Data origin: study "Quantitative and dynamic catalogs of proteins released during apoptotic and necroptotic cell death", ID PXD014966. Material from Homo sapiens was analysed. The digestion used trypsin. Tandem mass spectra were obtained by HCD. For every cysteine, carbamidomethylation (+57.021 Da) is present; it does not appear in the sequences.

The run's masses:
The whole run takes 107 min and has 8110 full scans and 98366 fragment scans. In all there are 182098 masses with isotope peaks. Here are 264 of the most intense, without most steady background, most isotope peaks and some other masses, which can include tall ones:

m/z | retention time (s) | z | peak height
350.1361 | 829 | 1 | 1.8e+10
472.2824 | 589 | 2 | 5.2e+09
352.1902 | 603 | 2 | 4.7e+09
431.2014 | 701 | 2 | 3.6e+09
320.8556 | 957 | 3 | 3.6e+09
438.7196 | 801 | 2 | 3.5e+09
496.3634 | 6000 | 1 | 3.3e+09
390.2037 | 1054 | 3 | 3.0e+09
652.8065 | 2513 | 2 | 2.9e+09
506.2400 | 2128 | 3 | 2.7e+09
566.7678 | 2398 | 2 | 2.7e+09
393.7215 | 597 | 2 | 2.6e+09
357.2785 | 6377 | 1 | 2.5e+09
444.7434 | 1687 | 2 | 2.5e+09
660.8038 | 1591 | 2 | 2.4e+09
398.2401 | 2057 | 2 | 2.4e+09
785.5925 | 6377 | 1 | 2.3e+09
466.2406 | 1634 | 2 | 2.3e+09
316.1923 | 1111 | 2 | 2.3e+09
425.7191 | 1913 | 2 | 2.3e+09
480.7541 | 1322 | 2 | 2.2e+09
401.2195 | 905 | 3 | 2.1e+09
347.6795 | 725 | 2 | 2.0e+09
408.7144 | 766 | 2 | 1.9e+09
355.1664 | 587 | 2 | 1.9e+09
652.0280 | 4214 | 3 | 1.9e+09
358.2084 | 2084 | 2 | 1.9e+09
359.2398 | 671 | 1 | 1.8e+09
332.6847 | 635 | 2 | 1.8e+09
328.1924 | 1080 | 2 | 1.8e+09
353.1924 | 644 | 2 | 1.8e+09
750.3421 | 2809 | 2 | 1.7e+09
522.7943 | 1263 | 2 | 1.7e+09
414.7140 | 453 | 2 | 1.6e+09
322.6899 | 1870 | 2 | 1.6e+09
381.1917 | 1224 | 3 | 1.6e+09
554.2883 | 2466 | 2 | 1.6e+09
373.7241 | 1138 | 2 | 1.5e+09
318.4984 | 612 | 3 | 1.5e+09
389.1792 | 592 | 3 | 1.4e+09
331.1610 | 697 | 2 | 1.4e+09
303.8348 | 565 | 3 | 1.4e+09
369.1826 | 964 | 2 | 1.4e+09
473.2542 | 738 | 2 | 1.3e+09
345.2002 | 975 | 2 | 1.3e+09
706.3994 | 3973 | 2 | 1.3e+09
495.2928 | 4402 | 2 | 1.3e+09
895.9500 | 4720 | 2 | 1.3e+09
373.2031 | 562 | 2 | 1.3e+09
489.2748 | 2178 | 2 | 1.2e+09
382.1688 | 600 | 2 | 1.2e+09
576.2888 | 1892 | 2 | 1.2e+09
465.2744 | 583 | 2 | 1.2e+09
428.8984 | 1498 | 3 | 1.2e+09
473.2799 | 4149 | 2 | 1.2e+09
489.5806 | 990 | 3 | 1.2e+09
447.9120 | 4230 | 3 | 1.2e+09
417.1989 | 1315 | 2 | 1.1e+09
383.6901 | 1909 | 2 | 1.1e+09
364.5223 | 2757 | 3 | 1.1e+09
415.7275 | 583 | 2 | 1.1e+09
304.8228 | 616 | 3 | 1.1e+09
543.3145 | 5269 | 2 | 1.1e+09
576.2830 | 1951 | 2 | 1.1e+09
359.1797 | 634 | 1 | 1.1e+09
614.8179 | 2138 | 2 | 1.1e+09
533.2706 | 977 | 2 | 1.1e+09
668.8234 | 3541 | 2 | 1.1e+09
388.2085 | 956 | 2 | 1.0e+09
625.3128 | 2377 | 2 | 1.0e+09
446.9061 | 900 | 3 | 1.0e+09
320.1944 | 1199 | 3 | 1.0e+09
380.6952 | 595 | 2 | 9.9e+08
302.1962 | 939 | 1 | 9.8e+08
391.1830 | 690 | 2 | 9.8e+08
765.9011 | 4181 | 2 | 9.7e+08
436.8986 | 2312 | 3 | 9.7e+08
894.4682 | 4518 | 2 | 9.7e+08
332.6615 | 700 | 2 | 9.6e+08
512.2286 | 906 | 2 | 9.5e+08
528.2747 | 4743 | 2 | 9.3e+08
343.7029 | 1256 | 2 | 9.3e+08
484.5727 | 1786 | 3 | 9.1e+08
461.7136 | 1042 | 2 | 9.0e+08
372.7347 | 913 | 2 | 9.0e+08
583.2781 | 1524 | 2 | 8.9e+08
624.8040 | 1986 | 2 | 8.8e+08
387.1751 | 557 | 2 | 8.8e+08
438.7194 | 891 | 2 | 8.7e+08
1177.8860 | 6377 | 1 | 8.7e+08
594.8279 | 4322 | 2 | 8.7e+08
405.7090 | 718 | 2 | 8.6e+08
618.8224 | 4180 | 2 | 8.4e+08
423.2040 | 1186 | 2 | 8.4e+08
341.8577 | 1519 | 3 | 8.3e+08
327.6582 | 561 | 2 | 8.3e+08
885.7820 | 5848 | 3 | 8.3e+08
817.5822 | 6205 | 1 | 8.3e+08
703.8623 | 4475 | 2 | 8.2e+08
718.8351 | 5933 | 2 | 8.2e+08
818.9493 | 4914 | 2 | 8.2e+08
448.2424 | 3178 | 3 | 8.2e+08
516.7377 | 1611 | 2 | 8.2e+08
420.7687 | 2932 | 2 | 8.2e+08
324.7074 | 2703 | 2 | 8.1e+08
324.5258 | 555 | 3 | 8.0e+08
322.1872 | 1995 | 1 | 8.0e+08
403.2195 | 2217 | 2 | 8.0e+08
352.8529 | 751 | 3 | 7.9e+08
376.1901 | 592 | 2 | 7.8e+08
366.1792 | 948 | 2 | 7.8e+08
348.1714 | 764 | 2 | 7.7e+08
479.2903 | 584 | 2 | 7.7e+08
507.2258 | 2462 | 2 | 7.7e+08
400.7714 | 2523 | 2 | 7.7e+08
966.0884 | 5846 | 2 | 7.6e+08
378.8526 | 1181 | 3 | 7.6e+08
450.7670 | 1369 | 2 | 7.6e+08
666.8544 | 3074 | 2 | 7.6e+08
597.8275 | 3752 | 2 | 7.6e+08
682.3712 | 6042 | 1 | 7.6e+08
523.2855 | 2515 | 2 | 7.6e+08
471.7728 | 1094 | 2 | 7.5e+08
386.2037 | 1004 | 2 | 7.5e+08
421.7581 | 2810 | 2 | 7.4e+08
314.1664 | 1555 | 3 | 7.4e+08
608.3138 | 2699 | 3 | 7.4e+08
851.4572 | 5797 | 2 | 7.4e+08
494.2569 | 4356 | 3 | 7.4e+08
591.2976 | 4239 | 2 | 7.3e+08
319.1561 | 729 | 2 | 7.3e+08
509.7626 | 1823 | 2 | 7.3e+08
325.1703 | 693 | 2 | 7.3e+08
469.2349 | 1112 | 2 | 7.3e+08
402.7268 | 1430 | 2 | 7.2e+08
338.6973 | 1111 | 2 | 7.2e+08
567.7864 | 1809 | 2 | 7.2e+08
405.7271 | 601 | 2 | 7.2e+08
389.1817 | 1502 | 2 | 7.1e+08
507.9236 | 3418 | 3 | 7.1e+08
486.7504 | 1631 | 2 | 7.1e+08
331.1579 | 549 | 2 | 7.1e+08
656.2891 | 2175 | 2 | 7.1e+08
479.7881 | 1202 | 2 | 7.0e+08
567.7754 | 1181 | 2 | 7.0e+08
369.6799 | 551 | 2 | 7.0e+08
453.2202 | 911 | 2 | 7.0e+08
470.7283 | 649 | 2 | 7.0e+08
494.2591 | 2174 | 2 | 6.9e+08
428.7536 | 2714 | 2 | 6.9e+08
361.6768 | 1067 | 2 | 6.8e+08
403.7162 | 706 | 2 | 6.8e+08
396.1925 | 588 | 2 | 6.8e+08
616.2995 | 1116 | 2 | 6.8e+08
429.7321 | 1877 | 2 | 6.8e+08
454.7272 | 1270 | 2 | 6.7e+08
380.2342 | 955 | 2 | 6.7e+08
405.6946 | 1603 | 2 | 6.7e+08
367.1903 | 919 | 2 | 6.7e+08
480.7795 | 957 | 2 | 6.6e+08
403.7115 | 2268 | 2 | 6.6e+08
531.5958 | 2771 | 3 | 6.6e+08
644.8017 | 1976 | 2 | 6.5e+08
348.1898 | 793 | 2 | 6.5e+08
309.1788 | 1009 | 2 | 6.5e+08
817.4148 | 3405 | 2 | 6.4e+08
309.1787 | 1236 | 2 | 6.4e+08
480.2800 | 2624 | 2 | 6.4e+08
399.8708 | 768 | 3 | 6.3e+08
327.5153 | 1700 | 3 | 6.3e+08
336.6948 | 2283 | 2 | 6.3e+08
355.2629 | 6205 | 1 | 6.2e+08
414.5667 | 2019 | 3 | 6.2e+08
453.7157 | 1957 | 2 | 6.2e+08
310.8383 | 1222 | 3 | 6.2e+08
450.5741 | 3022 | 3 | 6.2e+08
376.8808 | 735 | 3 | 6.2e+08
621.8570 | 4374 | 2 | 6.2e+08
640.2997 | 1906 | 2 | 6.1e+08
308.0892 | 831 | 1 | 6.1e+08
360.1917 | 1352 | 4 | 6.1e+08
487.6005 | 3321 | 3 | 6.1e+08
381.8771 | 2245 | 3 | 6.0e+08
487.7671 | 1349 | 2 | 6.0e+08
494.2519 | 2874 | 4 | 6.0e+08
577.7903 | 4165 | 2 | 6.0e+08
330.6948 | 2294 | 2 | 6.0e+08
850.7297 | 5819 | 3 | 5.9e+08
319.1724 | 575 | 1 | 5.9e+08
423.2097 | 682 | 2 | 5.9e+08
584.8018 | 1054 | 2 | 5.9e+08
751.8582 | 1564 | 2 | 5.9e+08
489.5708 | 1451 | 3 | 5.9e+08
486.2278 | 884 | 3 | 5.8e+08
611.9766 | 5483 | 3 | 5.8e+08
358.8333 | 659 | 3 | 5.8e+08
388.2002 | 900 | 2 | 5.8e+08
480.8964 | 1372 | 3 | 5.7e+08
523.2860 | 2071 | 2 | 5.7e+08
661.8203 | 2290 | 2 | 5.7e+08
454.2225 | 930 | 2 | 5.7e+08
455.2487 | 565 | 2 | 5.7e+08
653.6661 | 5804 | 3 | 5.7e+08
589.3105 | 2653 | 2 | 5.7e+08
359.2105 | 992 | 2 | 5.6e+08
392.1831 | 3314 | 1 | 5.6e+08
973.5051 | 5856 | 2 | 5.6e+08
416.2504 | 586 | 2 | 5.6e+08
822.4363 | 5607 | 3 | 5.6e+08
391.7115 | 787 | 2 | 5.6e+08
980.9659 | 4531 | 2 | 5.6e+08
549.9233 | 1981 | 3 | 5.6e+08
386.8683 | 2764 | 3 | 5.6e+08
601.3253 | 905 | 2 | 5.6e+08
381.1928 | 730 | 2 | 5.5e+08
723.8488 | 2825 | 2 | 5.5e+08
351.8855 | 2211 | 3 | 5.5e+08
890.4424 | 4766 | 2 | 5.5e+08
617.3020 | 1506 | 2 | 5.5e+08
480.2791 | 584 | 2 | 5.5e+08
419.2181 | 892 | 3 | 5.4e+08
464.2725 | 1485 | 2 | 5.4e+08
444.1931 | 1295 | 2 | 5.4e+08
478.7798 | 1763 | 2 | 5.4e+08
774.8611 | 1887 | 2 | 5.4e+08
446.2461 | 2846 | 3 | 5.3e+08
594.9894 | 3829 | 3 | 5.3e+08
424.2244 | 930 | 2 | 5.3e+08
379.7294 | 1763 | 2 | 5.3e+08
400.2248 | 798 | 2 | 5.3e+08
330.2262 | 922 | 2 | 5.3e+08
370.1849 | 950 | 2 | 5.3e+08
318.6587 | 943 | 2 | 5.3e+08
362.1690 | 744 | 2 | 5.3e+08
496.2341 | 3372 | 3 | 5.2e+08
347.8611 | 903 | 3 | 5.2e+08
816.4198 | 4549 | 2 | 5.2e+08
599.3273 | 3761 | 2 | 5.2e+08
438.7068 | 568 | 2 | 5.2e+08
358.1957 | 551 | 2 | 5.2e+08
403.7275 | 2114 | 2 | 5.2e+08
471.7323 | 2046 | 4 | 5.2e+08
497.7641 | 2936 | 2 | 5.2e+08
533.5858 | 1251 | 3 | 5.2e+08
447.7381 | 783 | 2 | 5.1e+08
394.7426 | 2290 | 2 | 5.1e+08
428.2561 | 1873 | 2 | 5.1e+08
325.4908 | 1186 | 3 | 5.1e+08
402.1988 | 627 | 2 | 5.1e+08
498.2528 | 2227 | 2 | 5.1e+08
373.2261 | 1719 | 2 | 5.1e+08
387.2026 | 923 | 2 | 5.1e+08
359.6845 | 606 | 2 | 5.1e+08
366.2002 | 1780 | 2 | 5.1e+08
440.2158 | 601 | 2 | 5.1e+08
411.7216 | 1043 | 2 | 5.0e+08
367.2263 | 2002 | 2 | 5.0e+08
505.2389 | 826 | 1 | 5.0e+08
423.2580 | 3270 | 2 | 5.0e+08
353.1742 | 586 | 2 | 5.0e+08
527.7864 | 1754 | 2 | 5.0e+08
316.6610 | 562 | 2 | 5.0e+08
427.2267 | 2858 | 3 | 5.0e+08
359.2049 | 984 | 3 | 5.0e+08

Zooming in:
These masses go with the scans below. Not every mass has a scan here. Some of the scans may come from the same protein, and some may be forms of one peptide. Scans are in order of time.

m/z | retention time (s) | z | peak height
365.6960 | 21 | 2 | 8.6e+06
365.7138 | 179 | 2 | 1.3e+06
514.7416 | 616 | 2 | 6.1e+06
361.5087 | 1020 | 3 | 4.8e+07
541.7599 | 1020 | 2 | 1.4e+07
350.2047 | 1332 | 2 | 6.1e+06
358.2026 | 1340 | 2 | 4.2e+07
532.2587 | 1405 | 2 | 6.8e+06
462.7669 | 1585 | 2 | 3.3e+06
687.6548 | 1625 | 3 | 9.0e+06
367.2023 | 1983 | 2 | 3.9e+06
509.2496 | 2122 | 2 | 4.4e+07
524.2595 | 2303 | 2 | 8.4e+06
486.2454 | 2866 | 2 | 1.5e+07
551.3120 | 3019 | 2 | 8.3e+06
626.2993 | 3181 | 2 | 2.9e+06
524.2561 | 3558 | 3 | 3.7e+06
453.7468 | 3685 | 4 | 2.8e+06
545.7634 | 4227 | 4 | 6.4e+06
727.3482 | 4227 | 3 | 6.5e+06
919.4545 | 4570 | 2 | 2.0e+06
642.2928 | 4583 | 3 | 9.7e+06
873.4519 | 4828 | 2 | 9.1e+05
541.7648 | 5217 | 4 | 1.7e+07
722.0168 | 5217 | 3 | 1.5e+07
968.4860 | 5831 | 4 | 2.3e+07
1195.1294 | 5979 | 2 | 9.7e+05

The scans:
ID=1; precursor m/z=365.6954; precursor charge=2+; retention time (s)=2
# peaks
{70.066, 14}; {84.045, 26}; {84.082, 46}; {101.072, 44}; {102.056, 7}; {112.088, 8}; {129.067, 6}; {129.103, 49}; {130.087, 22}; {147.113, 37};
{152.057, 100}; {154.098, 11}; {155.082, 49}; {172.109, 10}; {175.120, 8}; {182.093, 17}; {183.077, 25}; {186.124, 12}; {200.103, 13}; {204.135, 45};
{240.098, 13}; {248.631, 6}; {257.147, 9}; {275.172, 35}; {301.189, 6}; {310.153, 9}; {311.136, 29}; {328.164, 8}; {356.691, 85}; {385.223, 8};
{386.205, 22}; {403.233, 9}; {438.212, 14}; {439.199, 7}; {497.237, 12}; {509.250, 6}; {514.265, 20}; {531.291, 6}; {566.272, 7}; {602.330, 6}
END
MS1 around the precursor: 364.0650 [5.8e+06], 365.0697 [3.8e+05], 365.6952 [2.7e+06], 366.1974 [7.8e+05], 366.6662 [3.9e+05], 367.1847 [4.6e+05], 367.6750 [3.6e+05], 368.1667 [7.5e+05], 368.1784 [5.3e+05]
Sequences that fit:
1) QAQQAGK (confident, 99%)
From: Enhancer of rudimentary homolog (ERH, P84090)
Fragment matches: 356.691 precursor-H2O++, 129.103 y1-H2O, 84.082 immonium K-NH3, 204.135 y2, 101.072 a1, 147.113 y1, 275.172 y3, 311.136 b3-NH3, 84.045 immonium Q-NH3, 183.077 b2-NH3, 130.087 y1-NH3, 386.205 y4-NH3, 514.265 y5-NH3, 182.093 b2-H2O, 438.212 b4-H2O, 200.103 b2, 186.124 y2-H2O, 172.109 a2, 310.153 b3-H2O, 403.233 y4, 385.223 y4-H2O, 328.164 b3, 566.272 b6-H2O, 439.199 b4-NH3, 129.067 int AG, 531.291 y5, 509.250 b5-H2O, 602.330 y6

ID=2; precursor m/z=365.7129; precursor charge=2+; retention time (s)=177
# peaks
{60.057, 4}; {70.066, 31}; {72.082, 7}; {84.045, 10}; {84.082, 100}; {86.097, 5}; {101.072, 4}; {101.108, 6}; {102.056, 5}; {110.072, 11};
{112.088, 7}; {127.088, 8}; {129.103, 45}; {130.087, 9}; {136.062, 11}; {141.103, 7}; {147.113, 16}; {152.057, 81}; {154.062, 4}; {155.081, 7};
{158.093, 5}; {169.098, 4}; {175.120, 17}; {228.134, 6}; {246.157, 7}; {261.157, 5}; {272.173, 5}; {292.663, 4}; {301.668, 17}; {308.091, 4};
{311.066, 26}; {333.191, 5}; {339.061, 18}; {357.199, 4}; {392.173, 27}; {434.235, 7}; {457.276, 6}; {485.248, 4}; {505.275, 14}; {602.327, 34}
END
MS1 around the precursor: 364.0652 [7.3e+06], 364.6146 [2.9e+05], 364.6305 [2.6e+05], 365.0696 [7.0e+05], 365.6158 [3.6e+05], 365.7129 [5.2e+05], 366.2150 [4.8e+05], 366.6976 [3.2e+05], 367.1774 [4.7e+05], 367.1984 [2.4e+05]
Sequences that fit:
1) KPATSAR (confident, 99%)
From: Heterochromatin protein 1-binding protein 3 (HP1BP3, Q5SSJ5)
Fragment matches: 84.082 immonium K-NH3, 602.327 y6, 70.066 immonium P, 175.120 y1, 301.668 y6++, 505.275 y5, 112.088 immonium R-NH3, 246.157 y2, 434.235 y4, 101.108 a1, 158.093 y1-NH3, 333.191 y3, 292.663 y6-H2O++, 357.199 precursor-NH3++

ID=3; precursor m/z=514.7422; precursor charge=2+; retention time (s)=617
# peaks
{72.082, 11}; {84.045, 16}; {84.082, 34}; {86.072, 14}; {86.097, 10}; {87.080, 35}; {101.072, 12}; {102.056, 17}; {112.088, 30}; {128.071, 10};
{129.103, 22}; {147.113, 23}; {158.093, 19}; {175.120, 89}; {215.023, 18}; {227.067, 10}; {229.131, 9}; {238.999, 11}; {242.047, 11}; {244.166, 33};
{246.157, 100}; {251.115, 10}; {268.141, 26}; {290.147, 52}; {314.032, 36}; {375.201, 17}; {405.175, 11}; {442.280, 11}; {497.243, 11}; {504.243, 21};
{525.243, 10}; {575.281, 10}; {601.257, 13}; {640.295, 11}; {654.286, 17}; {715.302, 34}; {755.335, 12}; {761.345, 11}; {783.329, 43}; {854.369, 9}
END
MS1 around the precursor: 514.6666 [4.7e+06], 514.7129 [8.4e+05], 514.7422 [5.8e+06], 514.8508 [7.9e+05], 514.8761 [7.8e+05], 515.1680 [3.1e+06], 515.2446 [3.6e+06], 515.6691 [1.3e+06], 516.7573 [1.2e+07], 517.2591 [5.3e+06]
Sequences that fit:
1) [-17.0265]-QRQEEEAR (confident, 99%)
From: 26S proteasome non-ATPase regulatory subunit 4 (PSMD4, P55036) (or a close relative)
Fragment matches: 246.157 y2, 175.120 y1, 783.329 b6, 112.088 immonium R-NH3, 268.141 b2, 504.243 y4, 158.093 y1-NH3, 375.201 y3, 102.056 immonium E, 654.286 b5, 84.045 a1, 755.335 a6, 101.072 immonium Q, 761.345 y6, 251.115 b2-NH3, 525.243 b4, 854.369 b7, 229.131 y2-NH3

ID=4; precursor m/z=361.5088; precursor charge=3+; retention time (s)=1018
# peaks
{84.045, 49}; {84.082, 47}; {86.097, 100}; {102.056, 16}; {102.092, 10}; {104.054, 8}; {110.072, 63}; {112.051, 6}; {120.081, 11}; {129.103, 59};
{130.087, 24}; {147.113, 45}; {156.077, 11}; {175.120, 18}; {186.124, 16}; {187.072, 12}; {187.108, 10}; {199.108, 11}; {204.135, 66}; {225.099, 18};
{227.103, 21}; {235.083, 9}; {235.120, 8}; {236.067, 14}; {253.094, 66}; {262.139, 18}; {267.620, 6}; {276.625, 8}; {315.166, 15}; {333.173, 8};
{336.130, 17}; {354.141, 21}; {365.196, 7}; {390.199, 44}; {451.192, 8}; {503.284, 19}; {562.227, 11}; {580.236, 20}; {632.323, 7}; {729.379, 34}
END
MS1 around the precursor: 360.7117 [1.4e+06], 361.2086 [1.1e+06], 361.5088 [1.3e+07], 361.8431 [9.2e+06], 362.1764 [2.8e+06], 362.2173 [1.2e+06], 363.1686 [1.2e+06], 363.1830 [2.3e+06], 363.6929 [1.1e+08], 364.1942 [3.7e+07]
Sequences that fit:
1) TDHPEIGEGK (confident, 99%)
From: MICOS complex subunit MIC60 (IMMT, Q16891)
Fragment matches: 86.097 immonium L/I, 204.135 y2, 253.094 int DH, 110.072 immonium H, 129.103 y1-H2O, 84.045 immonium E-H2O, 84.082 immonium K-NH3, 147.113 y1, 390.199 y4, 729.379 y7, 130.087 y1-NH3, 354.141 b3, 227.103 int PE, 580.236 b5, 503.284 y5, 225.099 int DH-CO, 336.130 b3-H2O, 186.124 y2-H2O, 102.056 immonium E, 315.166 y3-H2O, 187.072 int GE, 199.108 int PE-CO, 562.227 b5-H2O, 187.108 y2-NH3, 333.173 y3, 451.192 b4, 235.120 int HP, 365.196 y7++, 632.323 y6

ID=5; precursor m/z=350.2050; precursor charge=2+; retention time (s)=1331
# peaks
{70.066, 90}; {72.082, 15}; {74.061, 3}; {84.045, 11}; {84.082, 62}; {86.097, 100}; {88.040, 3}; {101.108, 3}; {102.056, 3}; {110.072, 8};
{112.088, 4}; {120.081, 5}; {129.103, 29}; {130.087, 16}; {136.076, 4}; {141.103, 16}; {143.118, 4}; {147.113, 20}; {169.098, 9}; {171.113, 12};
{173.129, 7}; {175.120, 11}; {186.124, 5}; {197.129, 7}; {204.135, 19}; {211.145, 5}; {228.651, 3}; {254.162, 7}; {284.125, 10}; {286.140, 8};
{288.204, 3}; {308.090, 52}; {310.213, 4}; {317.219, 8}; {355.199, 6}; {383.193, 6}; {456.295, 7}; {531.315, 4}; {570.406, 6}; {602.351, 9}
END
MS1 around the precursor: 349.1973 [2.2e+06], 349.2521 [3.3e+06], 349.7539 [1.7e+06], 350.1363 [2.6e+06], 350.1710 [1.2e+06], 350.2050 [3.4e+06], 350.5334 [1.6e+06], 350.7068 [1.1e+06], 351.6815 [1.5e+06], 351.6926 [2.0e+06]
Sequences that fit:
1) PADVIGK (confident, 99%)
From: Anaphase-promoting complex subunit 4 (ANAPC4, Q9UJX5)
Fragment matches: 86.097 immonium L/I, 70.066 immonium P, 84.082 immonium K-NH3, 129.103 y1-H2O, 147.113 y1, 204.135 y2, 141.103 a2, 130.087 y1-NH3, 72.082 immonium V, 171.113 int IG, 284.125 b3, 602.351 y6, 169.098 b2, 317.219 y3, 286.140 int ADV, 383.193 b4, 355.199 a4, 186.124 y2-H2O, 531.315 y5, 143.118 int IG-CO, 88.040 immonium D, 101.108 immonium K

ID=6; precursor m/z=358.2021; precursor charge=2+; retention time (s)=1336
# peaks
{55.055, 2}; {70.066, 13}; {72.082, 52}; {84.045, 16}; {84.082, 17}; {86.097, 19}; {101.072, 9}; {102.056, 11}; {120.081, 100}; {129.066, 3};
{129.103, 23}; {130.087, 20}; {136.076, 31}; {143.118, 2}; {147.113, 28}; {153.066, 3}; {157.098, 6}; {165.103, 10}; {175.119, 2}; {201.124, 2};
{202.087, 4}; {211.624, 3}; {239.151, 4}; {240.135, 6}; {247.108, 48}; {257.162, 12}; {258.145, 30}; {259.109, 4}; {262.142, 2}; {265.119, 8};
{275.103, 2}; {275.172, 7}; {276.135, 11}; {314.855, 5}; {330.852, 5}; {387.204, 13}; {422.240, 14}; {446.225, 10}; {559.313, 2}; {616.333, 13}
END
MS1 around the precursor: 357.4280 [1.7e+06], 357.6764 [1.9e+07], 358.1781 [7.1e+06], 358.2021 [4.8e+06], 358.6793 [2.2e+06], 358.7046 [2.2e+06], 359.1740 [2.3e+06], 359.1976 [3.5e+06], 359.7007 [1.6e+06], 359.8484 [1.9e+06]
Sequences that fit:
1) VGISPDK (confident, 98%)
From: Glycine--tRNA ligase (GARS1, P41250)
Fragment matches: 72.082 immonium V, 258.145 int GIS, 147.113 y1, 129.103 a2, 130.087 y1-NH3, 86.097 immonium L/I, 84.082 immonium K-NH3, 70.066 immonium P, 616.333 y6, 446.225 y4, 157.098 b2, 240.135 int GIS-H2O, 262.142 y2, 559.313 y5

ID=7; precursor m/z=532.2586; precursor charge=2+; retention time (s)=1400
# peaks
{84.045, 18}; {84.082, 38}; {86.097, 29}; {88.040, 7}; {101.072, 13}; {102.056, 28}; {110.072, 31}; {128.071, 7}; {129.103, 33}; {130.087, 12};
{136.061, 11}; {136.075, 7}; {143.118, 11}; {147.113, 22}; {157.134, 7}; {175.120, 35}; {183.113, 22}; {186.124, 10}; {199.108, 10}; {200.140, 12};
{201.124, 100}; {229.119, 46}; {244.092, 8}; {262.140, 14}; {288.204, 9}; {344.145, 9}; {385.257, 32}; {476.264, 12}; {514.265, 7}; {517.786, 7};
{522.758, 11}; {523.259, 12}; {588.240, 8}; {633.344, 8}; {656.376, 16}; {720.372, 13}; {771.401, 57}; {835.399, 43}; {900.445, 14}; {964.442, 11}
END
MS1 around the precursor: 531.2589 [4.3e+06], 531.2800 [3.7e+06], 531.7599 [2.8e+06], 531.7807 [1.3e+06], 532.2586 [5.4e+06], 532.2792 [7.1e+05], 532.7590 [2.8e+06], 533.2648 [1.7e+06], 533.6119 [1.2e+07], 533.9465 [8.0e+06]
Sequences that fit:
1) VEDSTM[+15.9949]PIR (confident, 99%)
From: Heterochromatin protein 1-binding protein 3 (HP1BP3, Q5SSJ5)
Fragment matches: 201.124 a2, 771.401 y7-CH4SO, 229.119 b2, 835.399 y7, 175.120 y1, 385.257 y3, 86.097 immonium L/I, 102.056 immonium E, 84.045 immonium E-H2O, 656.376 y6-CH4SO, 900.445 y8-CH4SO, 720.372 y6, 523.259 precursor-H2O++, 964.442 y8, 344.145 b3, 288.204 y2, 633.344 y5, 88.040 immonium D

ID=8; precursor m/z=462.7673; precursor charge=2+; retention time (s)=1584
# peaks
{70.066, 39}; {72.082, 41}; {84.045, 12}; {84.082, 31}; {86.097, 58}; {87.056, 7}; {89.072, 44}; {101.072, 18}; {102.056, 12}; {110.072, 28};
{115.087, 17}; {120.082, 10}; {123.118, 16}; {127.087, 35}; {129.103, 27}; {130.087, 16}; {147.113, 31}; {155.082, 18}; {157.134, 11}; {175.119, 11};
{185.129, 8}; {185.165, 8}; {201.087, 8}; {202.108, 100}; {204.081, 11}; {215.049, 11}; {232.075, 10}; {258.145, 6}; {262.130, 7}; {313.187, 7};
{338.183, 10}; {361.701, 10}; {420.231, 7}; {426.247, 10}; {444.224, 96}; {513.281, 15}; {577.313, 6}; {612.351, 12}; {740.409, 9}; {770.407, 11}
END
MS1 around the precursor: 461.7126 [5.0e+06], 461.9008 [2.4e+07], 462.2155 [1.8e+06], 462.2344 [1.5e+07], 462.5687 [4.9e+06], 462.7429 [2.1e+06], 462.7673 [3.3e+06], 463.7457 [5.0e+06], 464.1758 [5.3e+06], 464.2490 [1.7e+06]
Sequences that fit:
1) IAQVSPGPR (confident, 99%)
From: Inner centromere protein (INCENP, Q9NQS7)
Fragment matches: 86.097 immonium L/I, 72.082 immonium V, 70.066 immonium P, 101.072 immonium Q, 513.281 y5, 84.045 immonium Q-NH3, 612.351 y6, 157.134 a2, 175.119 y1, 361.701 y7-H2O++, 426.247 y4, 740.409 y7, 185.129 b2, 313.187 b3

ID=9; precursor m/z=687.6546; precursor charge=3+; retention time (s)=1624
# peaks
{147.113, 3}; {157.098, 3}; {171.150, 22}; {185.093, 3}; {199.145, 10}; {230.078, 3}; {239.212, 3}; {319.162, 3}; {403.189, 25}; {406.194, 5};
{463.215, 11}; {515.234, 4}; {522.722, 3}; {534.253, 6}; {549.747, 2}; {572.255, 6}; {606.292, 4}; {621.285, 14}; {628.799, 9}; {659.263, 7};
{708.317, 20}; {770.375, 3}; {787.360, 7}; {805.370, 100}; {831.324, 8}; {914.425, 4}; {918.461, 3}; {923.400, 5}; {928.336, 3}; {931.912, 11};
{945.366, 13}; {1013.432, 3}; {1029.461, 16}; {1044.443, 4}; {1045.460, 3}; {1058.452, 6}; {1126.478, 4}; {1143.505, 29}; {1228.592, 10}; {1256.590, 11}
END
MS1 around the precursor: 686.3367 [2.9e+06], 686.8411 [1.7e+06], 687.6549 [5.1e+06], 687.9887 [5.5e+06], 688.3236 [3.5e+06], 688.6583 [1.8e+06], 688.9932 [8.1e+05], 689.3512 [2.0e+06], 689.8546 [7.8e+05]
Sequences that fit:
1) VVGDRENGSDNLPSSAGSGDK (probable, 90%)
Fragment matches: 805.370 y9, 1143.505 b11, 403.189 y9++, 171.150 a2, 708.317 y8, 1029.461 b10, 621.285 y7, 931.912 y19++, 1256.590 b12, 463.215 y5, 1228.592 a12, 199.145 b2, 628.799 b12++, 787.360 y9-H2O, 534.253 y6, 572.255 b11++, 923.400 y19-NH3++, 406.194 y4, 914.425 b9, 1126.478 b11-NH3, 515.234 b10++, 770.375 b7, 185.093 int PS, 319.162 y3, 147.113 y1, 157.098 int VG, 230.078 int DN, 918.461 y10

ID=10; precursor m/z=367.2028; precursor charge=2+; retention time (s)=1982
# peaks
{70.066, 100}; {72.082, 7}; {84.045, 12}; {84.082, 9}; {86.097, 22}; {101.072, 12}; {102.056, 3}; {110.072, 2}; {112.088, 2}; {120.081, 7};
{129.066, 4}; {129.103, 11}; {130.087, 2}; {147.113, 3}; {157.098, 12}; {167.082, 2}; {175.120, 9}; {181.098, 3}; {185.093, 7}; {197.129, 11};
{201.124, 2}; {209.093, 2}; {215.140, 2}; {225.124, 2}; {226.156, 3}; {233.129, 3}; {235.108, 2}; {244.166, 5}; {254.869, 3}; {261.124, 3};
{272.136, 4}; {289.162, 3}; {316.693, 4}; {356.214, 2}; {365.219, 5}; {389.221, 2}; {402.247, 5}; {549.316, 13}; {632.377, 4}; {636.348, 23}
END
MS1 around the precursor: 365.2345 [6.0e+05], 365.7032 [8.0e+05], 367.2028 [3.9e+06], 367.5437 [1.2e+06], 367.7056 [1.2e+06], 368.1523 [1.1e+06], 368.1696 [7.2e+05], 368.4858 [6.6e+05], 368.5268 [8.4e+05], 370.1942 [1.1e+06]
Sequences that fit:
1) PSFGLGR (probable, 95%)
From: Glycine--tRNA ligase (GARS1, P41250)
Fragment matches: 70.066 immonium P, 636.348 y6, 86.097 immonium L/I, 549.316 y5, 157.098 a2, 175.120 y1, 120.081 immonium F, 185.093 b2, 402.247 y4, 112.088 immonium R-NH3, 167.082 b2-H2O, 235.108 int SF

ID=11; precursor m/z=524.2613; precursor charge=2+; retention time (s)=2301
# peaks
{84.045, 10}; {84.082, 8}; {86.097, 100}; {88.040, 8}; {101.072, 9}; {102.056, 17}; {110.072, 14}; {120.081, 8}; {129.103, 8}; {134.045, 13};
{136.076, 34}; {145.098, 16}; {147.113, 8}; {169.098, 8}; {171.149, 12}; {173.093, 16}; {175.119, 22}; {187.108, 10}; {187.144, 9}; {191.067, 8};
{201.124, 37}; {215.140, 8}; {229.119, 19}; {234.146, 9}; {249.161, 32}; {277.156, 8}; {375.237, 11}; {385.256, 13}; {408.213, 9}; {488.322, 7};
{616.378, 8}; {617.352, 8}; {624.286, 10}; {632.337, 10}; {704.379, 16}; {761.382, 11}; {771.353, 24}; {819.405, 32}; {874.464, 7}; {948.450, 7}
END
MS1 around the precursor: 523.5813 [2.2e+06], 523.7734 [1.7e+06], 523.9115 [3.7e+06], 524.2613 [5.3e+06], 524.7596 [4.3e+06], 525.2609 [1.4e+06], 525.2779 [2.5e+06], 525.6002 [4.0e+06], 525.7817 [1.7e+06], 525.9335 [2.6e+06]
Compared with scan 7, the neutral mass is about 15.99 Da lighter. Recurring here: that scan's b2, y1 and y3. Shifted by that mass: that scan's y6 to 704.379, y7 to 819.405, y8 to 948.450.
Sequences that fit:
1) VEDSTMPIR (confident, 99%)
From: Heterochromatin protein 1-binding protein 3 (HP1BP3, Q5SSJ5)
Fragment matches: 86.097 immonium L/I, 201.124 a2, 819.405 y7, 175.119 y1, 229.119 b2, 102.056 immonium E, 704.379 y6, 385.256 y3, 84.045 immonium E-H2O, 88.040 immonium D, 948.450 y8

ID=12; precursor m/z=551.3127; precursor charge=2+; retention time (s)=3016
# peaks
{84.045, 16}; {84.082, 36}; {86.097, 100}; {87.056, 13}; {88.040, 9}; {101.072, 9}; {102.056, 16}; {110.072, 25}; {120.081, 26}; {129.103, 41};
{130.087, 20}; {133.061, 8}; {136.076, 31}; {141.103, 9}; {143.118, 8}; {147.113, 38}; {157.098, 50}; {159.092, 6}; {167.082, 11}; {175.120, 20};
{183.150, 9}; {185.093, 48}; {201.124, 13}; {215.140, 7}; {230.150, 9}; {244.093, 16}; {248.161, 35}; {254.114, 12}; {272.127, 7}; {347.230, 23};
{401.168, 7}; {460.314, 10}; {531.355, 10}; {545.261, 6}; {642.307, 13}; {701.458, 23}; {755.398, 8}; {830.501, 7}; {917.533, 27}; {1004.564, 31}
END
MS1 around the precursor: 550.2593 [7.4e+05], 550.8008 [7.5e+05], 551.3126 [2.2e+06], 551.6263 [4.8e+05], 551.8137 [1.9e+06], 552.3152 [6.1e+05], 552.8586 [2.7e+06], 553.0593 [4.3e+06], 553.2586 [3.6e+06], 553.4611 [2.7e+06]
Sequences that fit:
1) PSSEGLAIVTK (confident, 99%)
From: RNA-binding protein RO60 (RO60, P10155)
Fragment matches: 86.097 immonium L/I, 157.098 a2, 185.093 b2, 129.103 y1-H2O, 147.113 y1, 84.082 immonium K-NH3, 248.161 y2, 1004.564 y10, 917.533 y9, 701.458 y7, 347.230 y3, 130.087 y1-NH3, 84.045 immonium E-H2O, 102.056 immonium E, 201.124 int VT, 642.307 b7, 254.114 b3-H2O, 167.082 b2-H2O, 460.314 y4, 531.355 y5, 230.150 y2-H2O, 755.398 b8, 401.168 b4, 830.501 y8, 272.127 b3

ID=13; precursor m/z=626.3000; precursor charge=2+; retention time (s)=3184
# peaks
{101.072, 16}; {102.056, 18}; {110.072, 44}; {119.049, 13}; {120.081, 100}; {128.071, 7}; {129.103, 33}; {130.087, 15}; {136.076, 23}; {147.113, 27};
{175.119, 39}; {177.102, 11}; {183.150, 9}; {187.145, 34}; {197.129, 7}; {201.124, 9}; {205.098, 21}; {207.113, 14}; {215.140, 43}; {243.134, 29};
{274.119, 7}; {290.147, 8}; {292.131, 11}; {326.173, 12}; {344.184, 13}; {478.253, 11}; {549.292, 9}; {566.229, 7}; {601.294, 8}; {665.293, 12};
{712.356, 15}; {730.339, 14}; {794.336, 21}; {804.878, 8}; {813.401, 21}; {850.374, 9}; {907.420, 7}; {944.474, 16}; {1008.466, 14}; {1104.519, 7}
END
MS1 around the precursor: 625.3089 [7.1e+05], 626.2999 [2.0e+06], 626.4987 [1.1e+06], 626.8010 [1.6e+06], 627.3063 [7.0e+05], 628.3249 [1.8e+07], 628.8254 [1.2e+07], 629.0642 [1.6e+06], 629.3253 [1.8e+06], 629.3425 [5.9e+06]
Sequences that fit:
1) FGSFTYATTEK (confident, 99%)
From: Anaphase-promoting complex subunit 4 (ANAPC4, Q9UJX5)
Fragment matches: 120.081 immonium F, 129.103 y1-H2O, 147.113 y1, 136.076 immonium Y, 205.098 b2, 813.401 y7, 102.056 immonium E, 712.356 y6, 130.087 y1-NH3, 177.102 a2, 478.253 y4, 292.131 b3, 549.292 y5, 274.119 b3-H2O, 1104.519 y10

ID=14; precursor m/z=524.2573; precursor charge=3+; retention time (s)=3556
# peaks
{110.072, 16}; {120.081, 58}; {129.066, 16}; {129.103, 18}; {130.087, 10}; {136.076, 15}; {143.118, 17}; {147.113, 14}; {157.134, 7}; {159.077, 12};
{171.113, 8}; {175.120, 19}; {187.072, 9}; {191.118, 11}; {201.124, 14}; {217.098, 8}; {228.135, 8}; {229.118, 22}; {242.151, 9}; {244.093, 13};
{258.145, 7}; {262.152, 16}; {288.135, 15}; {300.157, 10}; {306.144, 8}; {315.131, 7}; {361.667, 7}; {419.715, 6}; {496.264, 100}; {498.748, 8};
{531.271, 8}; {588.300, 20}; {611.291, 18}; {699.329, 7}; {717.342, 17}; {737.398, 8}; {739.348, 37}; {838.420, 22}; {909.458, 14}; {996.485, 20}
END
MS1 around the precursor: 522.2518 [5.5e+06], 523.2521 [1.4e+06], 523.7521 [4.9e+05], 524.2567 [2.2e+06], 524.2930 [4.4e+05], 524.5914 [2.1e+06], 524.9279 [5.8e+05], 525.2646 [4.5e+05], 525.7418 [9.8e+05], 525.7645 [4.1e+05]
Sequences that fit:
1) GALDAFSAVQDPHSR (confident, 99%)
From: Neutrophil cytosol factor 2 (NCF2, P19878)
Fragment matches: 496.264 y4, 120.081 immonium F, 739.348 y6, 838.420 y7, 229.118 int LD, 996.485 y9, 175.120 y1, 611.291 y5, 143.118 int AV-CO, 262.152 y2, 129.066 b2, 110.072 immonium H, 288.135 int AFS-H2O, 909.458 y8, 201.124 int LD-CO, 244.093 int QD, 159.077 int SA, 300.157 int ALD, 242.151 b3, 187.072 int DA, 498.748 y9++, 306.144 int AFS, 228.135 int VQ, 171.113 int AV, 258.145 int SAV, 361.667 y6-NH3++, 419.715 y7++

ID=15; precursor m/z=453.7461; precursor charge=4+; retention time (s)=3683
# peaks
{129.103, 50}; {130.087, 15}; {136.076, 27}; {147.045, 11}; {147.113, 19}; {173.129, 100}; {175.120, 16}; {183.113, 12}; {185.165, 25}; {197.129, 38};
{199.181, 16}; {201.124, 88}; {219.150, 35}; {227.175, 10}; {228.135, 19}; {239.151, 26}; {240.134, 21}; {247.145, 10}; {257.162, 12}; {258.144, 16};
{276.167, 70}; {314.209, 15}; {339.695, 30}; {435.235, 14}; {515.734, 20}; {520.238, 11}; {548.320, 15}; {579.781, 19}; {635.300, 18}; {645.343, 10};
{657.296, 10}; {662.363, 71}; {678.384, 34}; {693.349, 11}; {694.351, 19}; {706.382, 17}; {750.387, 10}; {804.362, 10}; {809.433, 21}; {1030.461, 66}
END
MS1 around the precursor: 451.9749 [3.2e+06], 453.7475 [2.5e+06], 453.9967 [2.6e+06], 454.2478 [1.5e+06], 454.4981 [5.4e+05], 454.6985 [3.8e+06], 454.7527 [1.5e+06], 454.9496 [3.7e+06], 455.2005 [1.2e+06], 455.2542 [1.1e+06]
Sequences that fit:
1) LSLLVQKPEFHEDTR (confident, 99%)
From: Regulator of G-protein signaling 18 (RGS18, Q9NS28)
Fragment matches: 173.129 a2, 201.124 b2, 276.167 y2, 1030.461 y8, 515.734 y8++, 228.135 int VQ, 579.781 y9++, 635.300 y10-NH3++, 199.181 int LL-CO, 175.120 y1, 314.209 b3, 257.162 int QK, 183.113 b2-H2O, 520.238 y4, 693.349 y11++, 804.362 y6, 227.175 int LL, 657.296 y5

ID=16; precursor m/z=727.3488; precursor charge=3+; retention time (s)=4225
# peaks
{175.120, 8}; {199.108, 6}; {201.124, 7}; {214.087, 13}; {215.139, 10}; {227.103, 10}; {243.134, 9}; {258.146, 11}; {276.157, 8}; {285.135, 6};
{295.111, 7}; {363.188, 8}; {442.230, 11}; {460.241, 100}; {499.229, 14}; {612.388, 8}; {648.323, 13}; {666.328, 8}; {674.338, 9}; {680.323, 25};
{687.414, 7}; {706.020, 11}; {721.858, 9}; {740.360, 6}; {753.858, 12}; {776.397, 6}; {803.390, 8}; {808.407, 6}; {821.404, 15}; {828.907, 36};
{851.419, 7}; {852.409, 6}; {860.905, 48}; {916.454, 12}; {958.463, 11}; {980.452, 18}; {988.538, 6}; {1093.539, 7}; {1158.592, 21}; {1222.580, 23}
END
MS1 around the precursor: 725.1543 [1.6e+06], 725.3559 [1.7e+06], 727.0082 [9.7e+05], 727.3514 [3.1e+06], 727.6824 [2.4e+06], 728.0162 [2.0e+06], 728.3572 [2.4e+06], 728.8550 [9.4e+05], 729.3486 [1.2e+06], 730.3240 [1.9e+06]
Sequences that fit:
1) VREFTM[+15.9949]AEIEHFVDPSEK (confident, 99%)
From: Glycine--tRNA ligase (GARS1, P41250)
Fragment matches: 460.241 y4, 860.905 b14++, 680.323 b11++, 1222.580 b10, 980.452 b8, 821.404 y7, 499.229 int HFVD, 753.858 b12++, 916.454 b8-CH4SO, 958.463 y8, 706.020 precursor-CH4SO+++, 442.230 y4-H2O, 258.146 y2-H2O, 215.139 int EI-CO, 674.338 y6, 243.134 int EI, 803.390 b13++, 276.157 y2, 363.188 y3, 1093.539 b9, 285.135 int HF

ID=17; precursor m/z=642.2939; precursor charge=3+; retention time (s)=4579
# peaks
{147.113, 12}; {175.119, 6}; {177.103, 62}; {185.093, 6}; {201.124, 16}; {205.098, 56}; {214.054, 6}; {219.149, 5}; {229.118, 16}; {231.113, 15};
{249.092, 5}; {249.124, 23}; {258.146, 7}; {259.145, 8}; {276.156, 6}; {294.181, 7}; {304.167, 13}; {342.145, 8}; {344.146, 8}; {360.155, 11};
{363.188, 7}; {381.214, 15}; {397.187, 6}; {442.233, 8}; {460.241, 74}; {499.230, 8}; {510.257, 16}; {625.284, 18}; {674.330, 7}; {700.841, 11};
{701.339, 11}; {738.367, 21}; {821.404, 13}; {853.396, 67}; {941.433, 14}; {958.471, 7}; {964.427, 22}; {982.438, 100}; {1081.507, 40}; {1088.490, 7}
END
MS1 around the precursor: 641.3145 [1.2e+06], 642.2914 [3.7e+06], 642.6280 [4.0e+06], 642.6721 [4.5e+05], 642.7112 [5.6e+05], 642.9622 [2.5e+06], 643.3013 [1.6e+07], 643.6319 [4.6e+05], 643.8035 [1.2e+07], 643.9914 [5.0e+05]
Relative to scan 16, the neutral mass is about 255.16 Da lighter. Recurring here: scan 16's y2, y3, y4, y6, y7 and y8.
Sequences that fit:
1) EFTM[+15.9949]AEIEHFVDPSEK (confident, 99%)
From: Glycine--tRNA ligase (GARS1, P41250)
Fragment matches: 460.241 y4, 249.124 a2, 941.433 y8-NH3, 821.404 y7, 147.113 y1, 701.339 y12++ 13C, 700.841 y12++, 360.155 b3-H2O, 442.233 y4-H2O, 499.230 int HFVD, 674.330 y6, 363.188 y3, 258.146 y2-H2O, 958.471 y8, 276.156 y2

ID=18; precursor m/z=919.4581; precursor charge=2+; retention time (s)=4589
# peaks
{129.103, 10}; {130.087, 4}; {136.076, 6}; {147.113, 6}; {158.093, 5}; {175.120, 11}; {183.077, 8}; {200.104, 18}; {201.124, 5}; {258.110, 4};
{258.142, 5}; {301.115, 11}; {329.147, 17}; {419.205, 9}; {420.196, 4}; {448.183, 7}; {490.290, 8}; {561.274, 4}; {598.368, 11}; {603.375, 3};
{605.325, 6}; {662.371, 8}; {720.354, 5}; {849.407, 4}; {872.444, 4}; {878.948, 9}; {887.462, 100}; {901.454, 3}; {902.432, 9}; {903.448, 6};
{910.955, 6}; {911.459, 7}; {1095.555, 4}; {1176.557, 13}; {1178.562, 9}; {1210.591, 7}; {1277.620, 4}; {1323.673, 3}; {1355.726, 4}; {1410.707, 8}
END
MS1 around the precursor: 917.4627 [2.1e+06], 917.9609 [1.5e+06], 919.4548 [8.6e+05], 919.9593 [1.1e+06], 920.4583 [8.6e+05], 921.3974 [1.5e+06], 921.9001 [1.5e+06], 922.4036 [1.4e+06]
Sequences that fit:
1) AQEVSIDEEAYITLEK (confident, 99%)
From: Unhealthy ribosome biogenesis protein 2 homolog (URB2, Q14146)
Fragment matches: 200.104 b2, 329.147 b3, 129.103 y1-H2O, 1410.707 y12, 490.290 y4, 183.077 b2-NH3, 1210.591 y10, 911.459 precursor-NH3++ 13C, 136.076 immonium Y, 147.113 y1, 910.955 precursor-NH3++, 130.087 y1-NH3, 1095.555 y9, 603.375 y5, 1323.673 y11

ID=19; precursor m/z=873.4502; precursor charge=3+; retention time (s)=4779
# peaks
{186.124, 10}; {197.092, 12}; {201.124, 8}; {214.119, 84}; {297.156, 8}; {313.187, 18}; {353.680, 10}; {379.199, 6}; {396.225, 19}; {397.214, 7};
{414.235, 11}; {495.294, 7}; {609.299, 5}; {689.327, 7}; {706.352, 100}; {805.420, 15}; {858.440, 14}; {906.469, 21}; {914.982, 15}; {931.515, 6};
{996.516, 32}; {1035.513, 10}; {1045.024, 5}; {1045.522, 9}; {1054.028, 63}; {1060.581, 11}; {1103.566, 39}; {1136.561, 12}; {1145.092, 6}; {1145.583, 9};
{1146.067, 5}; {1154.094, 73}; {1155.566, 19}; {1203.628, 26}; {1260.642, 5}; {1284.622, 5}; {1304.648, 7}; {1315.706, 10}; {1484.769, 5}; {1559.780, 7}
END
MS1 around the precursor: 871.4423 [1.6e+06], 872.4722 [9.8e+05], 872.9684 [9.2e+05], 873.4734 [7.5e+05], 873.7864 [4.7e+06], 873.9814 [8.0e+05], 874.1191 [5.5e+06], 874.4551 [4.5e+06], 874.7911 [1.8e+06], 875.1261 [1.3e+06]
Sequences that fit:
1) SEKDTLKTSNPLVLEEASASQAGSR (unlikely, 15%)
2) AAAAAAAATMALAAPSSPTPESPTM[+15.9949]LTK isolated at M+3 (unlikely, 10%)
Fragment matches (top candidate): 858.440 y17++, 1304.648 y13

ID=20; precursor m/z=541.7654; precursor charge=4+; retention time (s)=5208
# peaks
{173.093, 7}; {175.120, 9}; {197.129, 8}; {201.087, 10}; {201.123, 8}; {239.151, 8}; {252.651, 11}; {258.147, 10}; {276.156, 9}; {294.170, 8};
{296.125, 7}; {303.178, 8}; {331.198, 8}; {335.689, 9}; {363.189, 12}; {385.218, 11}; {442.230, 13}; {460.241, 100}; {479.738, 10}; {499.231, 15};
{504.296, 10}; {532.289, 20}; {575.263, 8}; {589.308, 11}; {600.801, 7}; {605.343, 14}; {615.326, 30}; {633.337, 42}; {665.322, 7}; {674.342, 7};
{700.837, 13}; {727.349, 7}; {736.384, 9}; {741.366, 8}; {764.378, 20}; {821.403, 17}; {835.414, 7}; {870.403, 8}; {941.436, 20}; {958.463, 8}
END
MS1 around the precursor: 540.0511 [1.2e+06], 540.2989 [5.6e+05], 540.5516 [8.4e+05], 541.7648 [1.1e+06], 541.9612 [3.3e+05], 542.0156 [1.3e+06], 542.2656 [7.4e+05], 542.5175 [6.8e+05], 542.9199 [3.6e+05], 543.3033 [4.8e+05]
Compared with scan 16, this peptide measures about 15.99 Da lighter. Recurring here: scan 16's y2, y3, y4, y6, y7 and y8.
Sequences that fit:
1) VREFTMAEIEHFVDPSEK (confident, 99%)
From: Glycine--tRNA ligase (GARS1, P41250)
Fragment matches: 460.241 y4, 633.337 b5, 615.326 b5-H2O, 764.378 b6, 941.436 y8-NH3, 532.289 b4, 821.403 y7, 499.231 int HFVD, 605.343 a5, 700.837 y12++, 442.230 y4-H2O, 363.189 y3, 385.218 b3, 201.087 int AE, 504.296 a4, 258.147 y2-H2O, 479.738 y8++, 276.156 y2, 736.384 a6, 239.151 b2-NH3, 958.463 y8, 575.263 y5, 600.801 y10++, 674.342 y6, 173.093 y3-H2O++, 835.414 b7, 665.322 y11++

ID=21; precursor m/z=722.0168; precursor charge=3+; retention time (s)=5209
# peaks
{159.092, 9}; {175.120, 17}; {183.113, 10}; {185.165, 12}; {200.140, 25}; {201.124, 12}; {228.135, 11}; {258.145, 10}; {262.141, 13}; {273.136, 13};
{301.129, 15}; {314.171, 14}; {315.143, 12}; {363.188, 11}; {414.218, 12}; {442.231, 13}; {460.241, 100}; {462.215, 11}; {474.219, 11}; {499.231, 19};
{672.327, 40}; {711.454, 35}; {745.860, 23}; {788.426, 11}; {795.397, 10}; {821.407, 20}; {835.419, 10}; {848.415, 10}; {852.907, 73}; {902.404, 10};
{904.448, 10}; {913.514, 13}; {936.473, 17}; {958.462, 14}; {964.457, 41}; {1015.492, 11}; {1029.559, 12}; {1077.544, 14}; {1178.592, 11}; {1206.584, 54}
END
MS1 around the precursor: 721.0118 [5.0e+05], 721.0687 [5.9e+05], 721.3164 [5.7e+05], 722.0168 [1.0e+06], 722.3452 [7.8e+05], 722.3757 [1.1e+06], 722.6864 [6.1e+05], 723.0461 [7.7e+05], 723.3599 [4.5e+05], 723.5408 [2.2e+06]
Same neutral mass as scan 20, at another charge and at about the same time. Recurring here: that scan's b7, y3, y4, y7 and y8.
Sequences that fit:
1) VREFTMAEIEHFVDPSEK (confident, 99%)
From: Glycine--tRNA ligase (GARS1, P41250)
Fragment matches: 460.241 y4, 852.907 b14++, 1206.584 b10, 964.457 b8, 672.327 b11++, 745.860 b12++, 821.407 y7, 499.231 int HFVD, 1077.544 b9, 958.462 y8, 314.171 int AEI, 442.231 y4-H2O, 474.219 b8-NH3++, 363.188 y3, 1178.592 a10, 258.145 y2-H2O, 835.419 b7, 795.397 b13++

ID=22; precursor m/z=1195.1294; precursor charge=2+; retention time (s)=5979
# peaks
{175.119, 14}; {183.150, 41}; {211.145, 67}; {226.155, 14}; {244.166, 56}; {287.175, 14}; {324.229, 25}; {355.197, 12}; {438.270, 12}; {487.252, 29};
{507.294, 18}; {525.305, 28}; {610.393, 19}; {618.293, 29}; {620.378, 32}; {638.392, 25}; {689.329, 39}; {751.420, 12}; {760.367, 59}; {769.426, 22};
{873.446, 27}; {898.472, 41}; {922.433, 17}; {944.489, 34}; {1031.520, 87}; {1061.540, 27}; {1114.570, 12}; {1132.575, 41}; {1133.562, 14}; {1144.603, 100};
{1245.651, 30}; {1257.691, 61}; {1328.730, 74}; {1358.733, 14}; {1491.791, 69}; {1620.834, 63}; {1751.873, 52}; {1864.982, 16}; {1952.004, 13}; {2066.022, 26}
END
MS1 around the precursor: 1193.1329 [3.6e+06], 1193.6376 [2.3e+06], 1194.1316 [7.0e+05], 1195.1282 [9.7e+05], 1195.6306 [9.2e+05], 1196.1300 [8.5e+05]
Sequences that fit:
1) PLLGGSLMEYAILSAIAAMNEPK (confident, 99%)
From: Heterochromatin protein 1-binding protein 3 (HP1BP3, Q5SSJ5)
Fragment matches: 1144.603 y11, 1031.520 y10, 1328.730 y13, 1491.791 y14, 211.145 b2, 1620.834 y15, 1257.691 y12, 760.367 y7, 244.166 y2, 1751.873 y16, 183.150 a2, 898.472 b9, 1132.575 b11, 689.329 y6, 944.489 y9, 620.378 b7-H2O, 1245.651 b12, 487.252 y4, 618.293 y5, 525.305 b6, 873.446 y8, 1061.540 b10, 2066.022 y20, 324.229 b3, 638.392 b7, 769.426 b8, 610.393 a7, 507.294 b6-H2O, 226.155 y2-H2O, 1358.733 b13, 1952.004 y18, 751.420 b8-H2O, 355.197 y3-H2O, 438.270 b5, 1114.570 b11-H2O

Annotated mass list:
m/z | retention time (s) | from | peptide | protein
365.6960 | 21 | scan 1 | QAQQAGK | ERH
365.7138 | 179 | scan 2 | KPATSAR | HP1BP3
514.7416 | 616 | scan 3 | [-17.0265]-QRQEEEAR | PSMD4 (or a close relative)
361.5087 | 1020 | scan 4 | TDHPEIGEGK | IMMT
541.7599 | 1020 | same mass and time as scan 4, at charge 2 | TDHPEIGEGK | IMMT
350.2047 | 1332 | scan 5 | PADVIGK | ANAPC4
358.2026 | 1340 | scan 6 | VGISPDK | GARS1
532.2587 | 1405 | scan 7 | VEDSTM[+15.9949]PIR | HP1BP3
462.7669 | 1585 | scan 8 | IAQVSPGPR | INCENP
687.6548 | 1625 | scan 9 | VVGDRENGSDNLPSSAGSGDK | -
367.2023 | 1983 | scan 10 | PSFGLGR | GARS1
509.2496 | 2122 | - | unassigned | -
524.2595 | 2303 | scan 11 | VEDSTMPIR | HP1BP3
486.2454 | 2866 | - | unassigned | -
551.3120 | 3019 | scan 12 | PSSEGLAIVTK | RO60
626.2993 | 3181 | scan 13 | FGSFTYATTEK | ANAPC4
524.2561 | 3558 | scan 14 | GALDAFSAVQDPHSR | NCF2
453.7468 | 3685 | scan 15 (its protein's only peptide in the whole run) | LSLLVQKPEFHEDTR | RGS18 (rests on one peptide)
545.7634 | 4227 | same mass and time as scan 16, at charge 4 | VREFTM[+15.9949]AEIEHFVDPSEK | GARS1
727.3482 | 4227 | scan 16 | VREFTM[+15.9949]AEIEHFVDPSEK | GARS1
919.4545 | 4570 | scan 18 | AQEVSIDEEAYITLEK | URB2
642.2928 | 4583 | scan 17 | EFTM[+15.9949]AEIEHFVDPSEK | GARS1
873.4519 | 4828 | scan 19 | SEKDTLKTSNPLVLEEASASQAGSR (only a guess) | -
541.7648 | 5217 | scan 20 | VREFTMAEIEHFVDPSEK | GARS1
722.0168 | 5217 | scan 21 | VREFTMAEIEHFVDPSEK | GARS1
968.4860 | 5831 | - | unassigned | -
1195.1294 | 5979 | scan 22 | PLLGGSLMEYAILSAIAAMNEPK | HP1BP3

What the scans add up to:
- Scans 2, 7, 11 and 22: 3 peptides of Heterochromatin protein 1-binding protein 3 (HP1BP3, Q5SSJ5). These scans cover residues 34-42, 335-357 and 526-532 of its 553 residues.
- Scans 5 and 13: 2 peptides of Anaphase-promoting complex subunit 4 (ANAPC4, Q9UJX5). These scans cover residues 540-546 and 620-630 of its 808 residues.
- Scans 6, 10, 16, 17, 20 and 21: 4 peptides of Glycine--tRNA ligase (GARS1, P41250). These scans cover residues 343-360, 420-426 and 577-583 of its 739 residues.